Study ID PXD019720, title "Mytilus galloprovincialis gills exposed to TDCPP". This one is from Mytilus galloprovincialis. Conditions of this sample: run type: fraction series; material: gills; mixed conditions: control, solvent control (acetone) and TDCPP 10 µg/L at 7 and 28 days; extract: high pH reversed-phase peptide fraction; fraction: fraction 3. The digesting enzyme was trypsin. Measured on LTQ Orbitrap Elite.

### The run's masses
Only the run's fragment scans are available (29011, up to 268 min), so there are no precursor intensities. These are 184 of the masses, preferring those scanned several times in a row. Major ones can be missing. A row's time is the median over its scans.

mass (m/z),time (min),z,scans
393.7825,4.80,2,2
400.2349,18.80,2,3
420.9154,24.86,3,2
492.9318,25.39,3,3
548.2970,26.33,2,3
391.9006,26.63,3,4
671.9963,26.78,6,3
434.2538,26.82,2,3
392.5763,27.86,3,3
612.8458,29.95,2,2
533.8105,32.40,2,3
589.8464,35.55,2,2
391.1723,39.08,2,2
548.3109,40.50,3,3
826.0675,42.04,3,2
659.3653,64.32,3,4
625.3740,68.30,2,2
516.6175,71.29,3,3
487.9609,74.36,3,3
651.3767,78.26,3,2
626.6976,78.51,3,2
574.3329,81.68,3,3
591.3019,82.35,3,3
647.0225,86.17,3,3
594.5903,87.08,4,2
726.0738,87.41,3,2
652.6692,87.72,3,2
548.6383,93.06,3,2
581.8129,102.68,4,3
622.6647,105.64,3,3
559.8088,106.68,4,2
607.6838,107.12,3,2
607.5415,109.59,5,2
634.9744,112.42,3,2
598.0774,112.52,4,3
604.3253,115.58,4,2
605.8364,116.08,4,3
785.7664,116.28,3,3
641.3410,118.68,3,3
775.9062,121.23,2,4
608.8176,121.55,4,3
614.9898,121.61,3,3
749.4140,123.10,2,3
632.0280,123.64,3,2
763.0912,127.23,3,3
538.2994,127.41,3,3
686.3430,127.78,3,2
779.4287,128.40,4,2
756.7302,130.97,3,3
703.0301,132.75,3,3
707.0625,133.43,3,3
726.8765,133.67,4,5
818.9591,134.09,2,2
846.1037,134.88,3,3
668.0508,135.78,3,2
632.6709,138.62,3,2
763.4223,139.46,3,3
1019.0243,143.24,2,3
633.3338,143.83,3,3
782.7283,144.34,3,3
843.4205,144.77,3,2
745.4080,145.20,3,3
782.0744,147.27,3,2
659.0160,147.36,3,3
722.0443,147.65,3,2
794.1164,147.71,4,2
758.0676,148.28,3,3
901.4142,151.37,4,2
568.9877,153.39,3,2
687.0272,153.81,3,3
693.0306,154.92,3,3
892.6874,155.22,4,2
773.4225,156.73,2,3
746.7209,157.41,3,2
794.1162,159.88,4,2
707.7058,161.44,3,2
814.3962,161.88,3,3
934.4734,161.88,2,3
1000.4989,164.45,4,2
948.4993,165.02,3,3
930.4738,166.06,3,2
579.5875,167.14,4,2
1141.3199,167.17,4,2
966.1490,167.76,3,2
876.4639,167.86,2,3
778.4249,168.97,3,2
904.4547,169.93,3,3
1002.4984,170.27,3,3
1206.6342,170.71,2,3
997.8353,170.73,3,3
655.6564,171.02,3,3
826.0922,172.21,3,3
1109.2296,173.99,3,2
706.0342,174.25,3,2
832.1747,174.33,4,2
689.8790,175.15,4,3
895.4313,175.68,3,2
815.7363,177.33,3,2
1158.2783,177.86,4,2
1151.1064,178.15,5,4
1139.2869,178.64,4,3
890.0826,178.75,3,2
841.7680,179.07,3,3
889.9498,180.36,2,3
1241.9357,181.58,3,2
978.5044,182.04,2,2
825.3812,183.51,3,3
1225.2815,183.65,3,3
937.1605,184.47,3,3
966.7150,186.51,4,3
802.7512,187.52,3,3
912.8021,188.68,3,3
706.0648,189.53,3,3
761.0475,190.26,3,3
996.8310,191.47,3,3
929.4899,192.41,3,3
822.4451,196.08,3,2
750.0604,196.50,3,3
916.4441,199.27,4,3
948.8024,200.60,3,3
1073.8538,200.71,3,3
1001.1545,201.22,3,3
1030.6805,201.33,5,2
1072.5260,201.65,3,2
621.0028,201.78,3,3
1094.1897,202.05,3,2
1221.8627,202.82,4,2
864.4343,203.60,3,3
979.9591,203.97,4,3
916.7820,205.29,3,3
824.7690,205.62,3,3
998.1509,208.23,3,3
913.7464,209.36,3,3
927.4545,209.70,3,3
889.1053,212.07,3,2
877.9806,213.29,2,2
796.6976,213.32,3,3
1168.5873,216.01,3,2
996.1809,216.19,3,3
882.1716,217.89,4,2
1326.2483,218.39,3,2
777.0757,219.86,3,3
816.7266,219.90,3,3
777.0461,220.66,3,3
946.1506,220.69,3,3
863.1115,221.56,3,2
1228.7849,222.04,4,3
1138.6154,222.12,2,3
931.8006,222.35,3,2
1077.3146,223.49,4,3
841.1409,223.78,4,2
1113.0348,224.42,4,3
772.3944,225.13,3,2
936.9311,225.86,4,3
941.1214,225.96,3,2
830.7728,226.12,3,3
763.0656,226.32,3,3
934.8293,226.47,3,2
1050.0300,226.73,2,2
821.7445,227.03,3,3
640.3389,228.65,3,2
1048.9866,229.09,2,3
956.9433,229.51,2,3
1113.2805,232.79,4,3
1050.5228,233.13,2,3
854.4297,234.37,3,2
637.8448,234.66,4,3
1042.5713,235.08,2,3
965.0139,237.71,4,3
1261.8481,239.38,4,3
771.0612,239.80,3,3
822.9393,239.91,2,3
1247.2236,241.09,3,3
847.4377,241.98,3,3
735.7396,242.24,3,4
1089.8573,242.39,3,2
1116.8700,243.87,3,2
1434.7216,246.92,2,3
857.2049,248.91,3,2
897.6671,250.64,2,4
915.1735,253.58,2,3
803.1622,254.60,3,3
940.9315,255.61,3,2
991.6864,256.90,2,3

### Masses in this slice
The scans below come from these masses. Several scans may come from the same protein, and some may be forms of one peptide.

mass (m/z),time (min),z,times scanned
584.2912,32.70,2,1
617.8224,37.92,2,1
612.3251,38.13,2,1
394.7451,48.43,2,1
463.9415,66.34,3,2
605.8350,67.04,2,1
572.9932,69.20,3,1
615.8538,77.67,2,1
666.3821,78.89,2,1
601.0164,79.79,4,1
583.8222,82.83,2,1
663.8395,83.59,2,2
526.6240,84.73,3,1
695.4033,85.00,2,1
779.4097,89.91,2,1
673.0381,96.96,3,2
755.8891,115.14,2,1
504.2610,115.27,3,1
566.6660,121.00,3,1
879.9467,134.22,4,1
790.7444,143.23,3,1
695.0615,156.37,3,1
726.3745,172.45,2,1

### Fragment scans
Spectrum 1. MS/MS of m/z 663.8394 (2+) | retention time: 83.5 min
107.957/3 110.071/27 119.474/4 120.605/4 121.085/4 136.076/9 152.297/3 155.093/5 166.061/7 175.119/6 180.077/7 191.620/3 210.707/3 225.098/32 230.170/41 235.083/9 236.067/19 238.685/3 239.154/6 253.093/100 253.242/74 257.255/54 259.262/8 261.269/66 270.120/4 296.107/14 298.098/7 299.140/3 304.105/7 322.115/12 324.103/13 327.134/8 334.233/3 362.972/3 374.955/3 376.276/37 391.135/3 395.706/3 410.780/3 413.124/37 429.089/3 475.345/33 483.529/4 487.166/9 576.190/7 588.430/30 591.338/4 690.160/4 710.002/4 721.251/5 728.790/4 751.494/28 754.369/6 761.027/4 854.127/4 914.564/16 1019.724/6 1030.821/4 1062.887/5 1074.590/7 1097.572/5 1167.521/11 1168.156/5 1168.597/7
Matches:
* DHC(cam)YYLVK(tmt) [confident, 99%]
Peaks accounted for:
253.093 b2
230.170 cleaved tag
376.276 y1
413.124 b3
475.345 y2
225.098 a2
588.430 y3
751.494 y4
110.071 imm. H
914.564 y5
296.107 internal-C(cam)Y-CO
324.103 internal-C(cam)Y
235.083 b2-H2O
487.166 internal-C(cam)YY
136.076 imm. Y
327.134 internal-YY
576.190 b4
298.098 internal-HC(cam)
1074.590 y6
721.251 b5-H2O
299.140 internal-YY-CO

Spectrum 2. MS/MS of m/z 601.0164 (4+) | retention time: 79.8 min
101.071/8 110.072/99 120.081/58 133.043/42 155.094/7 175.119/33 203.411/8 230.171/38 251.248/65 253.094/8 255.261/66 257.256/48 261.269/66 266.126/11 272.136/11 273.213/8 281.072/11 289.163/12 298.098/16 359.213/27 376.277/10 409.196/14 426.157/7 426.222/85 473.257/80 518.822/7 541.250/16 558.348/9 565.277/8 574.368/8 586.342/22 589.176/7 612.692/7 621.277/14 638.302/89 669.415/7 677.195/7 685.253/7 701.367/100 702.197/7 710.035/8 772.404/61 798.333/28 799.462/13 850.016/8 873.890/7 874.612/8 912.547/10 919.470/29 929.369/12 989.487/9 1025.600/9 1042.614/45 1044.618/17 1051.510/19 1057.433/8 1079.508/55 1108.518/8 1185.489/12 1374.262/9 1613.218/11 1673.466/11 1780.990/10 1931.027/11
Matches:
* (tmt)-ENLDAFC(cam)HQQMC(cam)PDHNR [confident, 99%]
Peaks accounted for:
701.367 b4
110.072 imm. H
638.302 y5
426.222 y3
473.257 b2
772.404 b5
120.081 imm. F
1079.508 b7
133.043 imm. C(cam)
230.171 cleaved tag
175.119 y1
919.470 b6
798.333 y6
359.213 b1
586.342 b3
1051.510 a7
298.098 internal-C(cam)H
541.250 y4
409.196 y3-NH3
621.277 y5-NH3
1185.489 y9
289.163 y2
929.369 y7
266.126 internal-HQ
272.136 y2-NH3
558.348 a3
1057.433 y8
253.094 internal-DH
101.071 imm. Q
426.157 internal-C(cam)HQ

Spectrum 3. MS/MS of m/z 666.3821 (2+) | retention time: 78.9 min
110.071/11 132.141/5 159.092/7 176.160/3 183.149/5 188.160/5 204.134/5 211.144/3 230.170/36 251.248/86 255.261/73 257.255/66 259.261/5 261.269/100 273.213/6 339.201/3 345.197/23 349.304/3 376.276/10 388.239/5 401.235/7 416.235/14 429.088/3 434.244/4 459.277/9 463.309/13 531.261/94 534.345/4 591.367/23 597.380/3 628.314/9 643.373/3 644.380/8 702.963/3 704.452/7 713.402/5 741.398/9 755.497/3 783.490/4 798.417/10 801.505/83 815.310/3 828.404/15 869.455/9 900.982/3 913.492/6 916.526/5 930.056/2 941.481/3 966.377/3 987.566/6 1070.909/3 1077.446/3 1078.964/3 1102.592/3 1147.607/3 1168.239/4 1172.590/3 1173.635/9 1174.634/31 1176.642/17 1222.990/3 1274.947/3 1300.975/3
Matches:
* (tmt)-DADPIGASK(tmt) [confident, 99%]
Peaks accounted for:
531.261 b3
801.505 y6
230.170 cleaved tag
345.197 b1
591.367 y4
416.235 b2
463.309 y2
798.417 b6
376.276 y1
628.314 b4
869.455 b7
741.398 b5
704.452 y5
987.566 y8
388.239 a2
713.402 a5
916.526 y7
783.490 y6-H2O
534.345 y3
339.201 internal-PIGA

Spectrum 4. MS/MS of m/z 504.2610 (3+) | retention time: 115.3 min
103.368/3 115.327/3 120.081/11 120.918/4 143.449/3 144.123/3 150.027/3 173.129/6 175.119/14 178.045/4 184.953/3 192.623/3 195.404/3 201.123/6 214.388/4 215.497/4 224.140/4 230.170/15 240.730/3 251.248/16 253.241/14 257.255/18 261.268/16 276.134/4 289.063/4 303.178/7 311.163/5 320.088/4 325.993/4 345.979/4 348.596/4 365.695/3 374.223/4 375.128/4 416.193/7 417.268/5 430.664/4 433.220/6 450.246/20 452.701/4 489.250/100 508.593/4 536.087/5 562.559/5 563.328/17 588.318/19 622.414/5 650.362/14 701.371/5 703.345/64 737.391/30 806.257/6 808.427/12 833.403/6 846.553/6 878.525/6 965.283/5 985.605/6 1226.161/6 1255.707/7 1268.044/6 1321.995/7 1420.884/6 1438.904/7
Matches:
* (tmt)-GSDVDASSLFQR [confident, 99%]
Peaks accounted for:
489.250 b3
703.345 b5
737.391 y6
450.246 y3
588.318 b4
563.328 y4
230.170 cleaved tag
175.119 y1
650.362 y5
808.427 y7
120.081 imm. F
303.178 y2
433.220 y3-NH3
173.129 internal-SL-CO
201.123 internal-SL
374.223 b2
276.134 internal-FQ

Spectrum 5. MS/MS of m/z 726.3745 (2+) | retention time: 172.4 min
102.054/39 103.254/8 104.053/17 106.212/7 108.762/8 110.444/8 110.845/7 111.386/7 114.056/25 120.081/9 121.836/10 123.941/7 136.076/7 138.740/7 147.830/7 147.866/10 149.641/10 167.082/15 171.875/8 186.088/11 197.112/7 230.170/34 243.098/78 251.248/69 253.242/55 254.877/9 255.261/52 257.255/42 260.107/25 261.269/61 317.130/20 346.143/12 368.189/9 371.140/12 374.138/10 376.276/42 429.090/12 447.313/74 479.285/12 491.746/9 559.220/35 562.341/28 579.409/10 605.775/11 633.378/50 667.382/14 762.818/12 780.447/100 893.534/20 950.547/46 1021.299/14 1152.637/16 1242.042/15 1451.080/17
Matches:
* (ac)-AEMQGIFADAK(tmt) [confident, 99%]
Peaks accounted for:
780.447 y5
243.098 b2
447.313 y2
633.378 y4
950.547 y7
376.276 y1
102.054 imm. E
559.220 b5
230.170 cleaved tag
562.341 y3
114.056 b1
260.107 internal-MQ
317.130 internal-MQG
893.534 y6
104.053 imm. M
346.143 a3
186.088 internal-QG
374.138 b3
120.081 imm. F

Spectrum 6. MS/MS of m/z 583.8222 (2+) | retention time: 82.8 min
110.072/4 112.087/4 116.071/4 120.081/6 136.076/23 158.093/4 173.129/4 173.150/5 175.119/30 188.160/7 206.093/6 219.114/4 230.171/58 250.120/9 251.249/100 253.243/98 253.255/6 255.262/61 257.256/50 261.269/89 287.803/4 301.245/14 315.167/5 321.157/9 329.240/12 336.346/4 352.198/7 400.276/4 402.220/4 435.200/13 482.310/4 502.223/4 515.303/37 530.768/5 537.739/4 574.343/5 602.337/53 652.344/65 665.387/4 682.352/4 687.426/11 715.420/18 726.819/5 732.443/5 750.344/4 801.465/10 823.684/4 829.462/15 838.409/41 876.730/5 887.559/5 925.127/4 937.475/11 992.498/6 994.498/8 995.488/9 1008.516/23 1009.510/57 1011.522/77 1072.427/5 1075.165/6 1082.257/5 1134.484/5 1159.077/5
Matches:
* (tmt)-VADSLNYR [confident, 99%]
Peaks accounted for:
652.344 y5
230.171 cleaved tag
602.337 b4
838.409 y7
515.303 b3
175.119 y1
136.076 imm. Y
715.420 b5
829.462 b6
301.245 a1
435.200 y3-NH3
329.240 b1
687.426 a5
801.465 a6
321.157 y2-NH3
315.167 internal-SLN
574.343 a4
158.093 y1-NH3
750.344 y6-NH3
400.276 b2
112.087 imm. R-NH3

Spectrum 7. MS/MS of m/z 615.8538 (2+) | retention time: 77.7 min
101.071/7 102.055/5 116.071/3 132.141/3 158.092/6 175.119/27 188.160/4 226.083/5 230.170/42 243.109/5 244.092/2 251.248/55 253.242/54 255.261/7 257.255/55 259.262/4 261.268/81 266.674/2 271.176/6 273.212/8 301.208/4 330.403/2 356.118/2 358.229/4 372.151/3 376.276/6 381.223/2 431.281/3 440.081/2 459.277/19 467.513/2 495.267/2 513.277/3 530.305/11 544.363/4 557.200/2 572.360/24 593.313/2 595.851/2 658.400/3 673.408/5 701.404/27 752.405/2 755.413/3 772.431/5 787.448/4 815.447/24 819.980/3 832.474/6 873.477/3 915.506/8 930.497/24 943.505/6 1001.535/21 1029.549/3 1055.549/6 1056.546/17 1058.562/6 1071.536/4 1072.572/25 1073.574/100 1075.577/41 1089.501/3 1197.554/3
Matches:
* (tmt)-AGTLENQLR [confident, 99%]
Peaks accounted for:
230.170 cleaved tag
701.404 b5
175.119 y1
572.360 b4
815.447 b6
930.497 y8
459.277 b3
530.305 y4
273.212 a1
915.506 a7
101.071 imm. Q
158.092 y1-NH3
943.505 b7
271.176 y2-NH3
673.408 a5
772.431 y6
102.055 imm. E
544.363 a4
301.208 b1
358.229 b2
787.448 a6
431.281 a3
372.151 internal-ENQ
873.477 y7
513.277 y4-NH3

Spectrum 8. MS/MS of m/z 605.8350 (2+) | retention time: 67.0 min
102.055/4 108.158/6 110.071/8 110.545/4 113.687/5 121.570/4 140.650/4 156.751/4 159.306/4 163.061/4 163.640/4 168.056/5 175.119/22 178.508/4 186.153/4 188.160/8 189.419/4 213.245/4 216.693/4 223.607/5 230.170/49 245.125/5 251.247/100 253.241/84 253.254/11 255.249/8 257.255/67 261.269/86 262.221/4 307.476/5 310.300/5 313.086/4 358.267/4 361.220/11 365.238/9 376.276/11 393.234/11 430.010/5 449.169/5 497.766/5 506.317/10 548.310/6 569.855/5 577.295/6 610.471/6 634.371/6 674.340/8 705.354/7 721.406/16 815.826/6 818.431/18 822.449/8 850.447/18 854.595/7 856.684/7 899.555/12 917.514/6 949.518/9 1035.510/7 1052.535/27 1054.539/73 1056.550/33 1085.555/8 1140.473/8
Matches:
* (tmt)-YIQSEVSR [confident, 99%]
Peaks accounted for:
230.170 cleaved tag
175.119 y1
850.447 b5
818.431 y7
721.406 b4
393.234 b1
361.220 y3
506.317 b2
949.518 b6
365.238 a1
822.449 a5
705.354 y6
577.295 y5
634.371 b3
245.125 y2-NH3
102.055 imm. E

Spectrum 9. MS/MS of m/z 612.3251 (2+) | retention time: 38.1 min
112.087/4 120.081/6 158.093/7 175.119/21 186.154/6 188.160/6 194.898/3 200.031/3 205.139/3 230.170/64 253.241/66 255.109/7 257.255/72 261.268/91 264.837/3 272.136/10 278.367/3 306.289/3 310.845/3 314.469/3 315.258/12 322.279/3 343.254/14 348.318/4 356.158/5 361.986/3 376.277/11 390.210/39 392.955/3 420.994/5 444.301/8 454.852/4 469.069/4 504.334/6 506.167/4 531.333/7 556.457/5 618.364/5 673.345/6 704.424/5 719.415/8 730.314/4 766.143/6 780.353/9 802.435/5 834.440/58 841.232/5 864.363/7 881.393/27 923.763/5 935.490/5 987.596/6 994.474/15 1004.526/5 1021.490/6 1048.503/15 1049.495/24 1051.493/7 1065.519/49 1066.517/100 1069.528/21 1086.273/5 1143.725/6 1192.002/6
Matches:
* (tmt)-ITSSTDTNR [confident, 99%]
Peaks accounted for:
230.170 cleaved tag
834.440 b6
390.210 y3
881.393 y8
175.119 y1
343.254 b1
315.258 a1
272.136 y2-NH3
780.353 y7
719.415 b5
444.301 b2
864.363 y8-NH3
531.333 b3
158.093 y1-NH3
618.364 b4
935.490 b7
112.087 imm. R-NH3

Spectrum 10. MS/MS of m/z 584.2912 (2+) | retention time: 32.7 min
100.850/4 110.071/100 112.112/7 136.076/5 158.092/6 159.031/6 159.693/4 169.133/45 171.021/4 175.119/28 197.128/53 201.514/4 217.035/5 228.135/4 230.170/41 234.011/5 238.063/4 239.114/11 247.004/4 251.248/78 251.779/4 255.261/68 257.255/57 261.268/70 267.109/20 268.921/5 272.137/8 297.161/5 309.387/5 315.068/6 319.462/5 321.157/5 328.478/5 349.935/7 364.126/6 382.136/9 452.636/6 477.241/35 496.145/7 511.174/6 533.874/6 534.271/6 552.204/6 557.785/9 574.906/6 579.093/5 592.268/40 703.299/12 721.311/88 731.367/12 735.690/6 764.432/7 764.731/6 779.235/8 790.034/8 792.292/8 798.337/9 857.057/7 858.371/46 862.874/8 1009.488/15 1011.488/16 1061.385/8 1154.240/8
Matches: unknown

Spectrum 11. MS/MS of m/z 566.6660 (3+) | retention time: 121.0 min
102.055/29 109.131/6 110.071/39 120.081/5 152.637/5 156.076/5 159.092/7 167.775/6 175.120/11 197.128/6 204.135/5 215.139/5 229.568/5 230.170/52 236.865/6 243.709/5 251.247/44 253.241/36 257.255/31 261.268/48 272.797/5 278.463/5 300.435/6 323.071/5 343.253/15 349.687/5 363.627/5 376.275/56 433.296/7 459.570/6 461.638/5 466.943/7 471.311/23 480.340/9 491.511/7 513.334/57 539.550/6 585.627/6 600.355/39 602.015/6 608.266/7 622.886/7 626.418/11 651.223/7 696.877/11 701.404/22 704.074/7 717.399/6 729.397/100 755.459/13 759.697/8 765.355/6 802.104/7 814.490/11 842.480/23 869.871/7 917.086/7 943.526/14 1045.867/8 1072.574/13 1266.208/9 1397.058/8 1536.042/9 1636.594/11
Matches:
* (tmt)-LQEELTELHK(tmt) [confident, 99%]
Peaks accounted for:
729.397 b4
513.334 y2
376.275 y1
230.170 cleaved tag
110.071 imm. H
600.355 b3
102.055 imm. E
471.311 b2
842.480 b5
701.404 a4
343.253 b1
943.526 b6
755.459 y4
1072.574 b7
626.418 y3
814.490 a5
197.128 internal-LT-H2O
215.139 internal-LT

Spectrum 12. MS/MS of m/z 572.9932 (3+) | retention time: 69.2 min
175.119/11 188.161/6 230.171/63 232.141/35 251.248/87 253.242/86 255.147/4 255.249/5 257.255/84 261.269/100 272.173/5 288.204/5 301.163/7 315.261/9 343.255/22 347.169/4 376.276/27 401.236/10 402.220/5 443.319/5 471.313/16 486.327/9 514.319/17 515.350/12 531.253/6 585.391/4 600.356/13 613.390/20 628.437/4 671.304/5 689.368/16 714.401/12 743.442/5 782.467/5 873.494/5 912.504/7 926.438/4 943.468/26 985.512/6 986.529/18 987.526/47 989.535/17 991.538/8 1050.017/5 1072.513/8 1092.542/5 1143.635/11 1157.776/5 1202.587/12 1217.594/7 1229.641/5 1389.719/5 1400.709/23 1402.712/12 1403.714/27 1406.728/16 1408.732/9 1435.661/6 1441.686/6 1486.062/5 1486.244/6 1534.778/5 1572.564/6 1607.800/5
Matches:
* (tmt)-IQENNDELRK(tmt) [confident, 99%]
Peaks accounted for:
230.171 cleaved tag
376.276 y1
943.468 b6
343.255 b1
471.313 b2
600.356 b3
714.401 b4
515.350 y2-NH3
315.261 a1
1072.513 b7
443.319 a2
1229.641 y8-NH3
628.437 y3-NH3
926.438 b6-NH3

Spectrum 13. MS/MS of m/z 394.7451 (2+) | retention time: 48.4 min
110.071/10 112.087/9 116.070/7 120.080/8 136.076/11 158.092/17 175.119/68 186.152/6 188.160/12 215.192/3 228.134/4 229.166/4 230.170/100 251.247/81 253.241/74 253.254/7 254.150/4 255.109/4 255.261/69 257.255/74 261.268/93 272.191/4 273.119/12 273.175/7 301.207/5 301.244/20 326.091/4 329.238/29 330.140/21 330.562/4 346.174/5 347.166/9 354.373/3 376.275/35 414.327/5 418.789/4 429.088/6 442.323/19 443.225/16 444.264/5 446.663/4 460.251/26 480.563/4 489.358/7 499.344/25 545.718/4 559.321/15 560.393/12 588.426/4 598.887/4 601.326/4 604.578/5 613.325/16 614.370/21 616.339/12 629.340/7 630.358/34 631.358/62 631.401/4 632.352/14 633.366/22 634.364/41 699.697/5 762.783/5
Matches: no confident match

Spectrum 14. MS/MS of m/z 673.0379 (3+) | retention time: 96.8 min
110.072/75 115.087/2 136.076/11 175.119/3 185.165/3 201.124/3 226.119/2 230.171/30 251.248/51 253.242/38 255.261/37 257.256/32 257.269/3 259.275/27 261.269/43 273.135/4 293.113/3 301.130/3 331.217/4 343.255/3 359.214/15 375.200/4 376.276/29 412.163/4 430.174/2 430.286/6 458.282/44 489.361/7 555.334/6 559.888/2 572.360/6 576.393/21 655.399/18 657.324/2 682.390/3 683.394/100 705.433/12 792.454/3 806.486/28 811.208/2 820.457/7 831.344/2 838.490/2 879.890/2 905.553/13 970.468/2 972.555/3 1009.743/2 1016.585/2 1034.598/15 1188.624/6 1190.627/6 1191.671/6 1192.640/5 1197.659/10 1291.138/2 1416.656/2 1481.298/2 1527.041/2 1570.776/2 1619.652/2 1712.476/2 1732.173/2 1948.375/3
Matches:
* (tmt)-EVPQHYEVTESIK(tmt) [confident, 99%]
Peaks accounted for:
683.394 b4
110.072 imm. H
458.282 b2
230.171 cleaved tag
376.276 y1
806.486 y5
576.393 y3
655.399 a4
359.214 b1
1034.598 y7
905.553 y6
705.433 y4
136.076 imm. Y
1197.659 y8
489.361 y2
820.457 b5
430.286 a2
555.334 b3
273.135 internal-HY-CO
331.217 a1
412.163 internal-HYE-H2O
293.113 internal-YE
792.454 a5
201.124 internal-VT
301.130 internal-HY
1016.585 y7-H2O
430.174 internal-HYE
226.119 internal-PQ

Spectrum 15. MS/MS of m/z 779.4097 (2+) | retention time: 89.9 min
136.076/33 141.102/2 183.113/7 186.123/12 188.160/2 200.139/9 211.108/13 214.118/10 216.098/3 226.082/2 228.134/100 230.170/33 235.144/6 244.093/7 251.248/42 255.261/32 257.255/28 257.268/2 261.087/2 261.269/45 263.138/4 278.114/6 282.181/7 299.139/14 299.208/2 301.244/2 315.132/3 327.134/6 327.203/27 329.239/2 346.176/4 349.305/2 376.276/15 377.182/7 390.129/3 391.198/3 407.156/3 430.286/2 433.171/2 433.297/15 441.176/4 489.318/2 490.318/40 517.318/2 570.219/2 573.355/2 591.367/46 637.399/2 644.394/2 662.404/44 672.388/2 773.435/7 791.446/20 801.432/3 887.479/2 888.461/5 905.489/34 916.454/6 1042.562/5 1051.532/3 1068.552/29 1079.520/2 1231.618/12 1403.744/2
Matches:
* INVYYNEATGGK(tmt) [confident, 99%]
Peaks accounted for:
228.134 b2
591.367 y4
662.404 y5
490.318 y3
905.489 y7
230.170 cleaved tag
136.076 imm. Y
1068.552 y8
327.203 b3
791.446 y6
433.297 y2
376.276 y1
299.139 internal-YY-CO
211.108 b2-NH3
1231.618 y9
186.123 internal-NV-CO
214.118 internal-NV
200.139 a2
773.435 y6-H2O
377.182 internal-NVY
244.093 internal-NE
235.144 internal-VY-CO
327.134 internal-YY
278.114 internal-YN
888.461 y7-NH3
441.176 internal-YYN
263.138 internal-VY
1051.532 y8-NH3
315.132 internal-NEA
407.156 internal-YNE
216.098 internal-TGG
573.355 y4-H2O
644.394 y5-H2O
887.479 y7-H2O
570.219 internal-YYNE
226.082 internal-NE-H2O
299.208 a3

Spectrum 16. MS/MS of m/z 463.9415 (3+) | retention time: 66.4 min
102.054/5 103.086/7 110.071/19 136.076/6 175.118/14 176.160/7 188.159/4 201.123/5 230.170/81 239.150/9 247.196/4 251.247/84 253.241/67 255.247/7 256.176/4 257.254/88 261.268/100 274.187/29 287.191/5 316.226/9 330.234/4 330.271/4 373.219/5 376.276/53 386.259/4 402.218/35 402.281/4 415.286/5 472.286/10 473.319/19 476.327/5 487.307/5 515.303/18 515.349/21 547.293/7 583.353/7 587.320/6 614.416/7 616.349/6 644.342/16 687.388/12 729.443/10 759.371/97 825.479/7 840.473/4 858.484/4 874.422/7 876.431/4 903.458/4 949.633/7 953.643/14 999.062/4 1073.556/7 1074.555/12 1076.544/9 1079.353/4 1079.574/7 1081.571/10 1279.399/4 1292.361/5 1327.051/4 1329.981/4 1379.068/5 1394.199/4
Matches:
* (tmt)-GDIEDVRK(tmt) [probable, 85%]
Peaks accounted for:
759.371 b5
230.170 cleaved tag
376.276 y1
402.218 b2
515.349 y2-NH3
515.303 b3
644.342 b4
729.443 y4-NH3
316.226 y3²⁺
614.416 y3-NH3
616.349 a4
102.054 imm. E
287.191 b1
487.307 a3
858.484 y5-NH3

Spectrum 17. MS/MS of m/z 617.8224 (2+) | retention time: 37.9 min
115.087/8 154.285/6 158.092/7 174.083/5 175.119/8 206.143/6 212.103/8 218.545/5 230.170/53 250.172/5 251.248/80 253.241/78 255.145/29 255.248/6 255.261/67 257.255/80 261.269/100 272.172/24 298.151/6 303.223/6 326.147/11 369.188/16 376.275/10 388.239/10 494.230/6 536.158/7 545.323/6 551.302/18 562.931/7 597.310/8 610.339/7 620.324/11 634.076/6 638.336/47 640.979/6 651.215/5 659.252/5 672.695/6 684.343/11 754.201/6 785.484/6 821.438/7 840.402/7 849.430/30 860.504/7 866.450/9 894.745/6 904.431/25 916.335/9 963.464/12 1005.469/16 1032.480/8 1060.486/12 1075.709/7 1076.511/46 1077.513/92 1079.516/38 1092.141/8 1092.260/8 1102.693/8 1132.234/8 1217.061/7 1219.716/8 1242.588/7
Matches:
* (tmt)-TGYSPNNPR [confident, 99%]
Peaks accounted for:
230.170 cleaved tag
638.336 b4
849.430 b6
255.145 y2-NH3
904.431 y8
272.172 y2
551.302 b3
369.188 y3-NH3
963.464 b7
326.147 internal-PNN
684.343 y6
620.324 b4-H2O
388.239 b2
597.310 y5
175.119 y1
158.092 y1-NH3
821.438 a6
610.339 a4
303.223 a1

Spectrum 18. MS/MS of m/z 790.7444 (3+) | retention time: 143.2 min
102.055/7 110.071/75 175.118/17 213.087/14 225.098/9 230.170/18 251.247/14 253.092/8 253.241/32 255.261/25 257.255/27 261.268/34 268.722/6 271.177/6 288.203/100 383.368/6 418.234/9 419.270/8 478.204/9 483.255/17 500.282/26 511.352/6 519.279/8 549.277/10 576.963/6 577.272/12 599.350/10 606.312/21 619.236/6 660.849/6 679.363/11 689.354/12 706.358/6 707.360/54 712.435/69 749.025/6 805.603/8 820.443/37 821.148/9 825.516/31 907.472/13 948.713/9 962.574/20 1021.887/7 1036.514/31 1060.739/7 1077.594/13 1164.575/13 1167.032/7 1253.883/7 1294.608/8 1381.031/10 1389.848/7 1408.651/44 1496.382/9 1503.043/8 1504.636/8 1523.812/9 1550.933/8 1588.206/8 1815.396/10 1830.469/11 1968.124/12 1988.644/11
Matches:
* (tmt)-GMTSTLSEQEDHILVPDLR [confident, 99%]
Peaks accounted for:
288.203 y2
110.071 imm. H
712.435 y6
707.360 b5
1408.651 b11
820.443 b6
825.516 y7
1036.514 b8
500.282 y4
606.312 b4
962.574 y8
230.170 cleaved tag
175.118 y1
483.255 y4-NH3
213.087 internal-PD
907.472 b7
1077.594 y9
1164.575 b9
689.354 b5-H2O
679.363 a5
599.350 y5
418.234 b2
225.098 internal-DH-CO
519.279 b3
253.092 internal-DH
102.055 imm. E
271.177 y2-NH3

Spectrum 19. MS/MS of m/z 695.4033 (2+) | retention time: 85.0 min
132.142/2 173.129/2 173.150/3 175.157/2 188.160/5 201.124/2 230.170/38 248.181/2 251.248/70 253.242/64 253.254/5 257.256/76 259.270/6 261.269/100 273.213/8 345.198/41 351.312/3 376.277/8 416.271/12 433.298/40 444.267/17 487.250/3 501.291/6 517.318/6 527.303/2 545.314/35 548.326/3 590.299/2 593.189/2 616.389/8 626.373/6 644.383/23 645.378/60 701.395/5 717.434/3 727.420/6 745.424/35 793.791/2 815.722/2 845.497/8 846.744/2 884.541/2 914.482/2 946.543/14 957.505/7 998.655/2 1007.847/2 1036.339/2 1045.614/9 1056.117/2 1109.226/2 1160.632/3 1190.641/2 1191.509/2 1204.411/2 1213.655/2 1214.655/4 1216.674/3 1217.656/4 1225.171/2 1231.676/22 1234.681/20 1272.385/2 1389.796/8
Matches:
* (tmt)-DVTVTPDGK(tmt) [confident, 99%]
Peaks accounted for:
645.378 y4
345.198 b1
433.298 y2
230.170 cleaved tag
545.314 b3
745.424 b5
644.383 b4
444.267 b2
946.543 y7
416.271 a2
1045.614 y8
1389.796 parent
376.277 y1
845.497 y6
616.389 a4
957.505 b7
626.373 b4-H2O
517.318 a3
727.420 b5-H2O
717.434 a5
548.326 y3
527.303 b3-H2O

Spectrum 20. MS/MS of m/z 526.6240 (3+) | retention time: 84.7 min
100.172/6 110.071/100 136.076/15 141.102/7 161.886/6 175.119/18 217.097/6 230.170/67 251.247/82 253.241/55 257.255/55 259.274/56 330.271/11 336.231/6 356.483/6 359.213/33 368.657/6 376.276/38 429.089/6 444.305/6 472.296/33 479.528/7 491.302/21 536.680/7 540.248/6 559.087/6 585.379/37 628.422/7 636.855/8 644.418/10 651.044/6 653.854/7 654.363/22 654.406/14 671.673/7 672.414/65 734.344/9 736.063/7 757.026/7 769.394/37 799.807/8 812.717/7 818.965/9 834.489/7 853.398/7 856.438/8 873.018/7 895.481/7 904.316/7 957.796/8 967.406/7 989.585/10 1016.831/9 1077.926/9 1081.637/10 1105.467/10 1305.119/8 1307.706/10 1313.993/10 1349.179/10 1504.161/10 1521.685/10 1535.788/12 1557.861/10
Matches:
* (tmt)-EILSHDYDK(tmt) [confident, 99%]
Peaks accounted for:
110.071 imm. H
230.170 cleaved tag
672.414 b4
376.276 y1
585.379 b3
769.394 y4
359.213 b1
472.296 b2
654.363 y3
491.302 y2
136.076 imm. Y
654.406 b4-H2O
644.418 a4
444.305 a2

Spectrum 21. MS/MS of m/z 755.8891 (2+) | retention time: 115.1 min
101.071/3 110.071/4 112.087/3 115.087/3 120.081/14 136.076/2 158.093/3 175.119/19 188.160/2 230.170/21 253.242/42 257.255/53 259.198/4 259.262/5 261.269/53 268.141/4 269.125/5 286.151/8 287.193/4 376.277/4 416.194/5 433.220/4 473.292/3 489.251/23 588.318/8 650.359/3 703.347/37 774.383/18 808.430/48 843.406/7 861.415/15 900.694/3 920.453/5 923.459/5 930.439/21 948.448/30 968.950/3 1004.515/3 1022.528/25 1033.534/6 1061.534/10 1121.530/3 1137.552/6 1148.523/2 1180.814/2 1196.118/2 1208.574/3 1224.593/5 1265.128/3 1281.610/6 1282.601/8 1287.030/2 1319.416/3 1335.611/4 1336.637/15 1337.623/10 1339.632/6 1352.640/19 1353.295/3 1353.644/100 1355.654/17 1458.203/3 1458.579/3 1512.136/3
Same neutral mass as scan 4, in a different charge state and at about the same time. Recurring here: that scan's b3, b4, b5, y1, y5 and y7.
Matches:
* (tmt)-GSDVDASSLFQR [confident, 99%]
Peaks accounted for:
808.430 y7
703.347 b5
948.448 b8
1022.528 y9
489.251 b3
230.170 cleaved tag
930.439 b8-H2O
175.119 y1
774.383 b6
861.415 b7
120.081 imm. F
1061.534 b9
588.318 b4
286.151 y2-NH3
843.406 b7-H2O
1137.552 y10
1033.534 a9
923.459 y8
1224.593 y11
920.453 a8
287.193 b1
259.198 a1
433.220 y3-NH3
158.093 y1-NH3
1004.515 y9-H2O
101.071 imm. Q
650.359 y5
112.087 imm. R-NH3

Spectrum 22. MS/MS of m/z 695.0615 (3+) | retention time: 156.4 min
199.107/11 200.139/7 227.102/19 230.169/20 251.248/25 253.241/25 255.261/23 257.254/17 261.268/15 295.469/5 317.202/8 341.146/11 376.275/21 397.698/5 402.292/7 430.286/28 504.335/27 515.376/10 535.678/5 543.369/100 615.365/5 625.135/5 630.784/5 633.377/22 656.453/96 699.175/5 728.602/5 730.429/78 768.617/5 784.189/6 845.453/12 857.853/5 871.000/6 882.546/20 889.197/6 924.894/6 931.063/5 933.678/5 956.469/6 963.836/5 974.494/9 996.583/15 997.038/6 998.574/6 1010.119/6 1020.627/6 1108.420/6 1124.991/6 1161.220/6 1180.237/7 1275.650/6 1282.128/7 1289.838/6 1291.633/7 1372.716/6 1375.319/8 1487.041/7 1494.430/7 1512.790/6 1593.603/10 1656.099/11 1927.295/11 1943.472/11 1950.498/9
Matches:
* (tmt)-SLIIPENLEDPEQK(tmt) [confident, 99%]
Peaks accounted for:
543.369 b3
656.453 b4
730.429 y4
430.286 b2
504.335 y2
633.377 y3
376.275 y1
882.546 b6
230.169 cleaved tag
227.102 internal-PE
996.583 b7
845.453 y5
199.107 internal-PE-CO
341.146 internal-PEN
515.376 a3
974.494 y6
317.202 b1
402.292 a2
615.365 y3-H2O

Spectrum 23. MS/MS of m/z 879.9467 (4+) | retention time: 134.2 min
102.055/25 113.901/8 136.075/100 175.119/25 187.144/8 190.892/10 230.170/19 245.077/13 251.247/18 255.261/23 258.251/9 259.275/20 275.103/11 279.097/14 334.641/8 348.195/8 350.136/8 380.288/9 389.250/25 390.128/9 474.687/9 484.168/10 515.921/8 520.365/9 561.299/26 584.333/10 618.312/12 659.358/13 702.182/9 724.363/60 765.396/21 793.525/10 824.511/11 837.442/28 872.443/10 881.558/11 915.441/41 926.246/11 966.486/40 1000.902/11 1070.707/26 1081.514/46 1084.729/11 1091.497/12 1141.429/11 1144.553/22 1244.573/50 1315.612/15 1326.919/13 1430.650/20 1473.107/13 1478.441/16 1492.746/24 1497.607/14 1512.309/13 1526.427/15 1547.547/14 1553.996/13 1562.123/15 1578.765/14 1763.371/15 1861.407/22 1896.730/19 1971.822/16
Matches:
* (tmt)-K(tmt)VIRDPNQADAGAEYDAYDEIYGDTIR [probable, 90%]
Peaks accounted for:
136.075 imm. Y
724.363 y6
1244.573 y10
1081.514 y9
966.486 y8
837.442 y7
561.299 y5
1070.707 b5
175.119 y1
102.055 imm. E
389.250 y3
1430.650 y12
230.170 cleaved tag
1315.612 y11
350.136 internal-YDA

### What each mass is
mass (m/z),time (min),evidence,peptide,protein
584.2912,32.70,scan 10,unknown,-
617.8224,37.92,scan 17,(tmt)-TGYSPNNPR,NAD(P)H oxidase (H2O2-forming) (A0A8B6GX76)
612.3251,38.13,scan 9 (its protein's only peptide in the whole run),(tmt)-ITSSTDTNR,Uncharacterized protein (A0A8B6GPV5) (rests on one peptide)
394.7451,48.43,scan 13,unknown,-
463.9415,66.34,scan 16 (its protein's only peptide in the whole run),(tmt)-GDIEDVRK(tmt),Protein phosphatase 1 regulatory subunit 16A (A0A8B6FLZ5) (rests on one peptide)
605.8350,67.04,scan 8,(tmt)-YIQSEVSR,Sperm-associated antigen 17 (A0A8B6EU46)
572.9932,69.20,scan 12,(tmt)-IQENNDELRK(tmt),Tropomodulin (A0A8B6EPT1)
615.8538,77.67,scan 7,(tmt)-AGTLENQLR,Uncharacterized protein (A0A8B6ENC1)
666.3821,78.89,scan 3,(tmt)-DADPIGASK(tmt),Coatomer subunit beta (A0A8B6F1F4)
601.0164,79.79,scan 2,(tmt)-ENLDAFC(cam)HQQMC(cam)PDHNR,Uncharacterized protein (A0A8B6ENC1)
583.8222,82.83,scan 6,(tmt)-VADSLNYR,Doublecortin domain-containing protein (A0A8B6FSL6)
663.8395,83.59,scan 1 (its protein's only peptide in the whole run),DHC(cam)YYLVK(tmt),C-type lectin domain-containing protein (A0A8B6HL76) (rests on one peptide)
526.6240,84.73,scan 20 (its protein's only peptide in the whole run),(tmt)-EILSHDYDK(tmt),ALMS motif domain-containing protein (A0A8B6G4T4) (rests on one peptide)
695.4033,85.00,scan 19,(tmt)-DVTVTPDGK(tmt),Uncharacterized protein (A0A8B6ENC1)
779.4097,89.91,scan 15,INVYYNEATGGK(tmt),Tubulin beta chain (A0A8B6FTF9)
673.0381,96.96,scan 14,(tmt)-EVPQHYEVTESIK(tmt),Sperm-associated antigen 17 (A0A8B6EU46)
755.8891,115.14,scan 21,(tmt)-GSDVDASSLFQR,Caspase 3/7-2 (F2XEX0)
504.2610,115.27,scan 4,(tmt)-GSDVDASSLFQR,Caspase 3/7-2 (F2XEX0)
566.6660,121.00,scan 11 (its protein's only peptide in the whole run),(tmt)-LQEELTELHK(tmt),"Autophagy-related protein 16, animal type (A0A8B6HFU1) (rests on one peptide)"
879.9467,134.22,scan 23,(tmt)-K(tmt)VIRDPNQADAGAEYDAYDEIYGDTIR,Caspase 3/7-2 (F2XEX0)
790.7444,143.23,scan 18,(tmt)-GMTSTLSEQEDHILVPDLR,NAD(P)H oxidase (H2O2-forming) (A0A8B6GX76)
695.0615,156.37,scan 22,(tmt)-SLIIPENLEDPEQK(tmt),Sperm-associated antigen 17 (A0A8B6EU46)
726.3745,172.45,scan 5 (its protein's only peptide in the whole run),(ac)-AEMQGIFADAK(tmt),CCDC81 HU domain-containing protein (A0A8B6FUQ9) (rests on one peptide)

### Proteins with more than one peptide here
- Scans 2, 7 and 19: 3 peptides of Uncharacterized protein (MGAL_10B009204, A0A8B6ENC1). These scans cover residues 152-168, 283-291 and 503-511 of its 691 residues.
- Scans 4, 21 and 23: 2 peptides of Caspase 3/7-2 (F2XEX0). These scans cover residues 85-96 and 196-222 of its 313 residues.
- Scans 8, 14 and 22: 3 peptides of Sperm-associated antigen 17 (MGAL_10B059837, A0A8B6EU46). These scans cover residues 92-104, 311-324 and 1313-1320 of its 2310 residues.
- Scans 17 and 18: 2 peptides of NAD(P)H oxidase (H2O2-forming) (MGAL_10B090349, A0A8B6GX76). These scans cover residues 150-158 and 416-434 of its 1571 residues.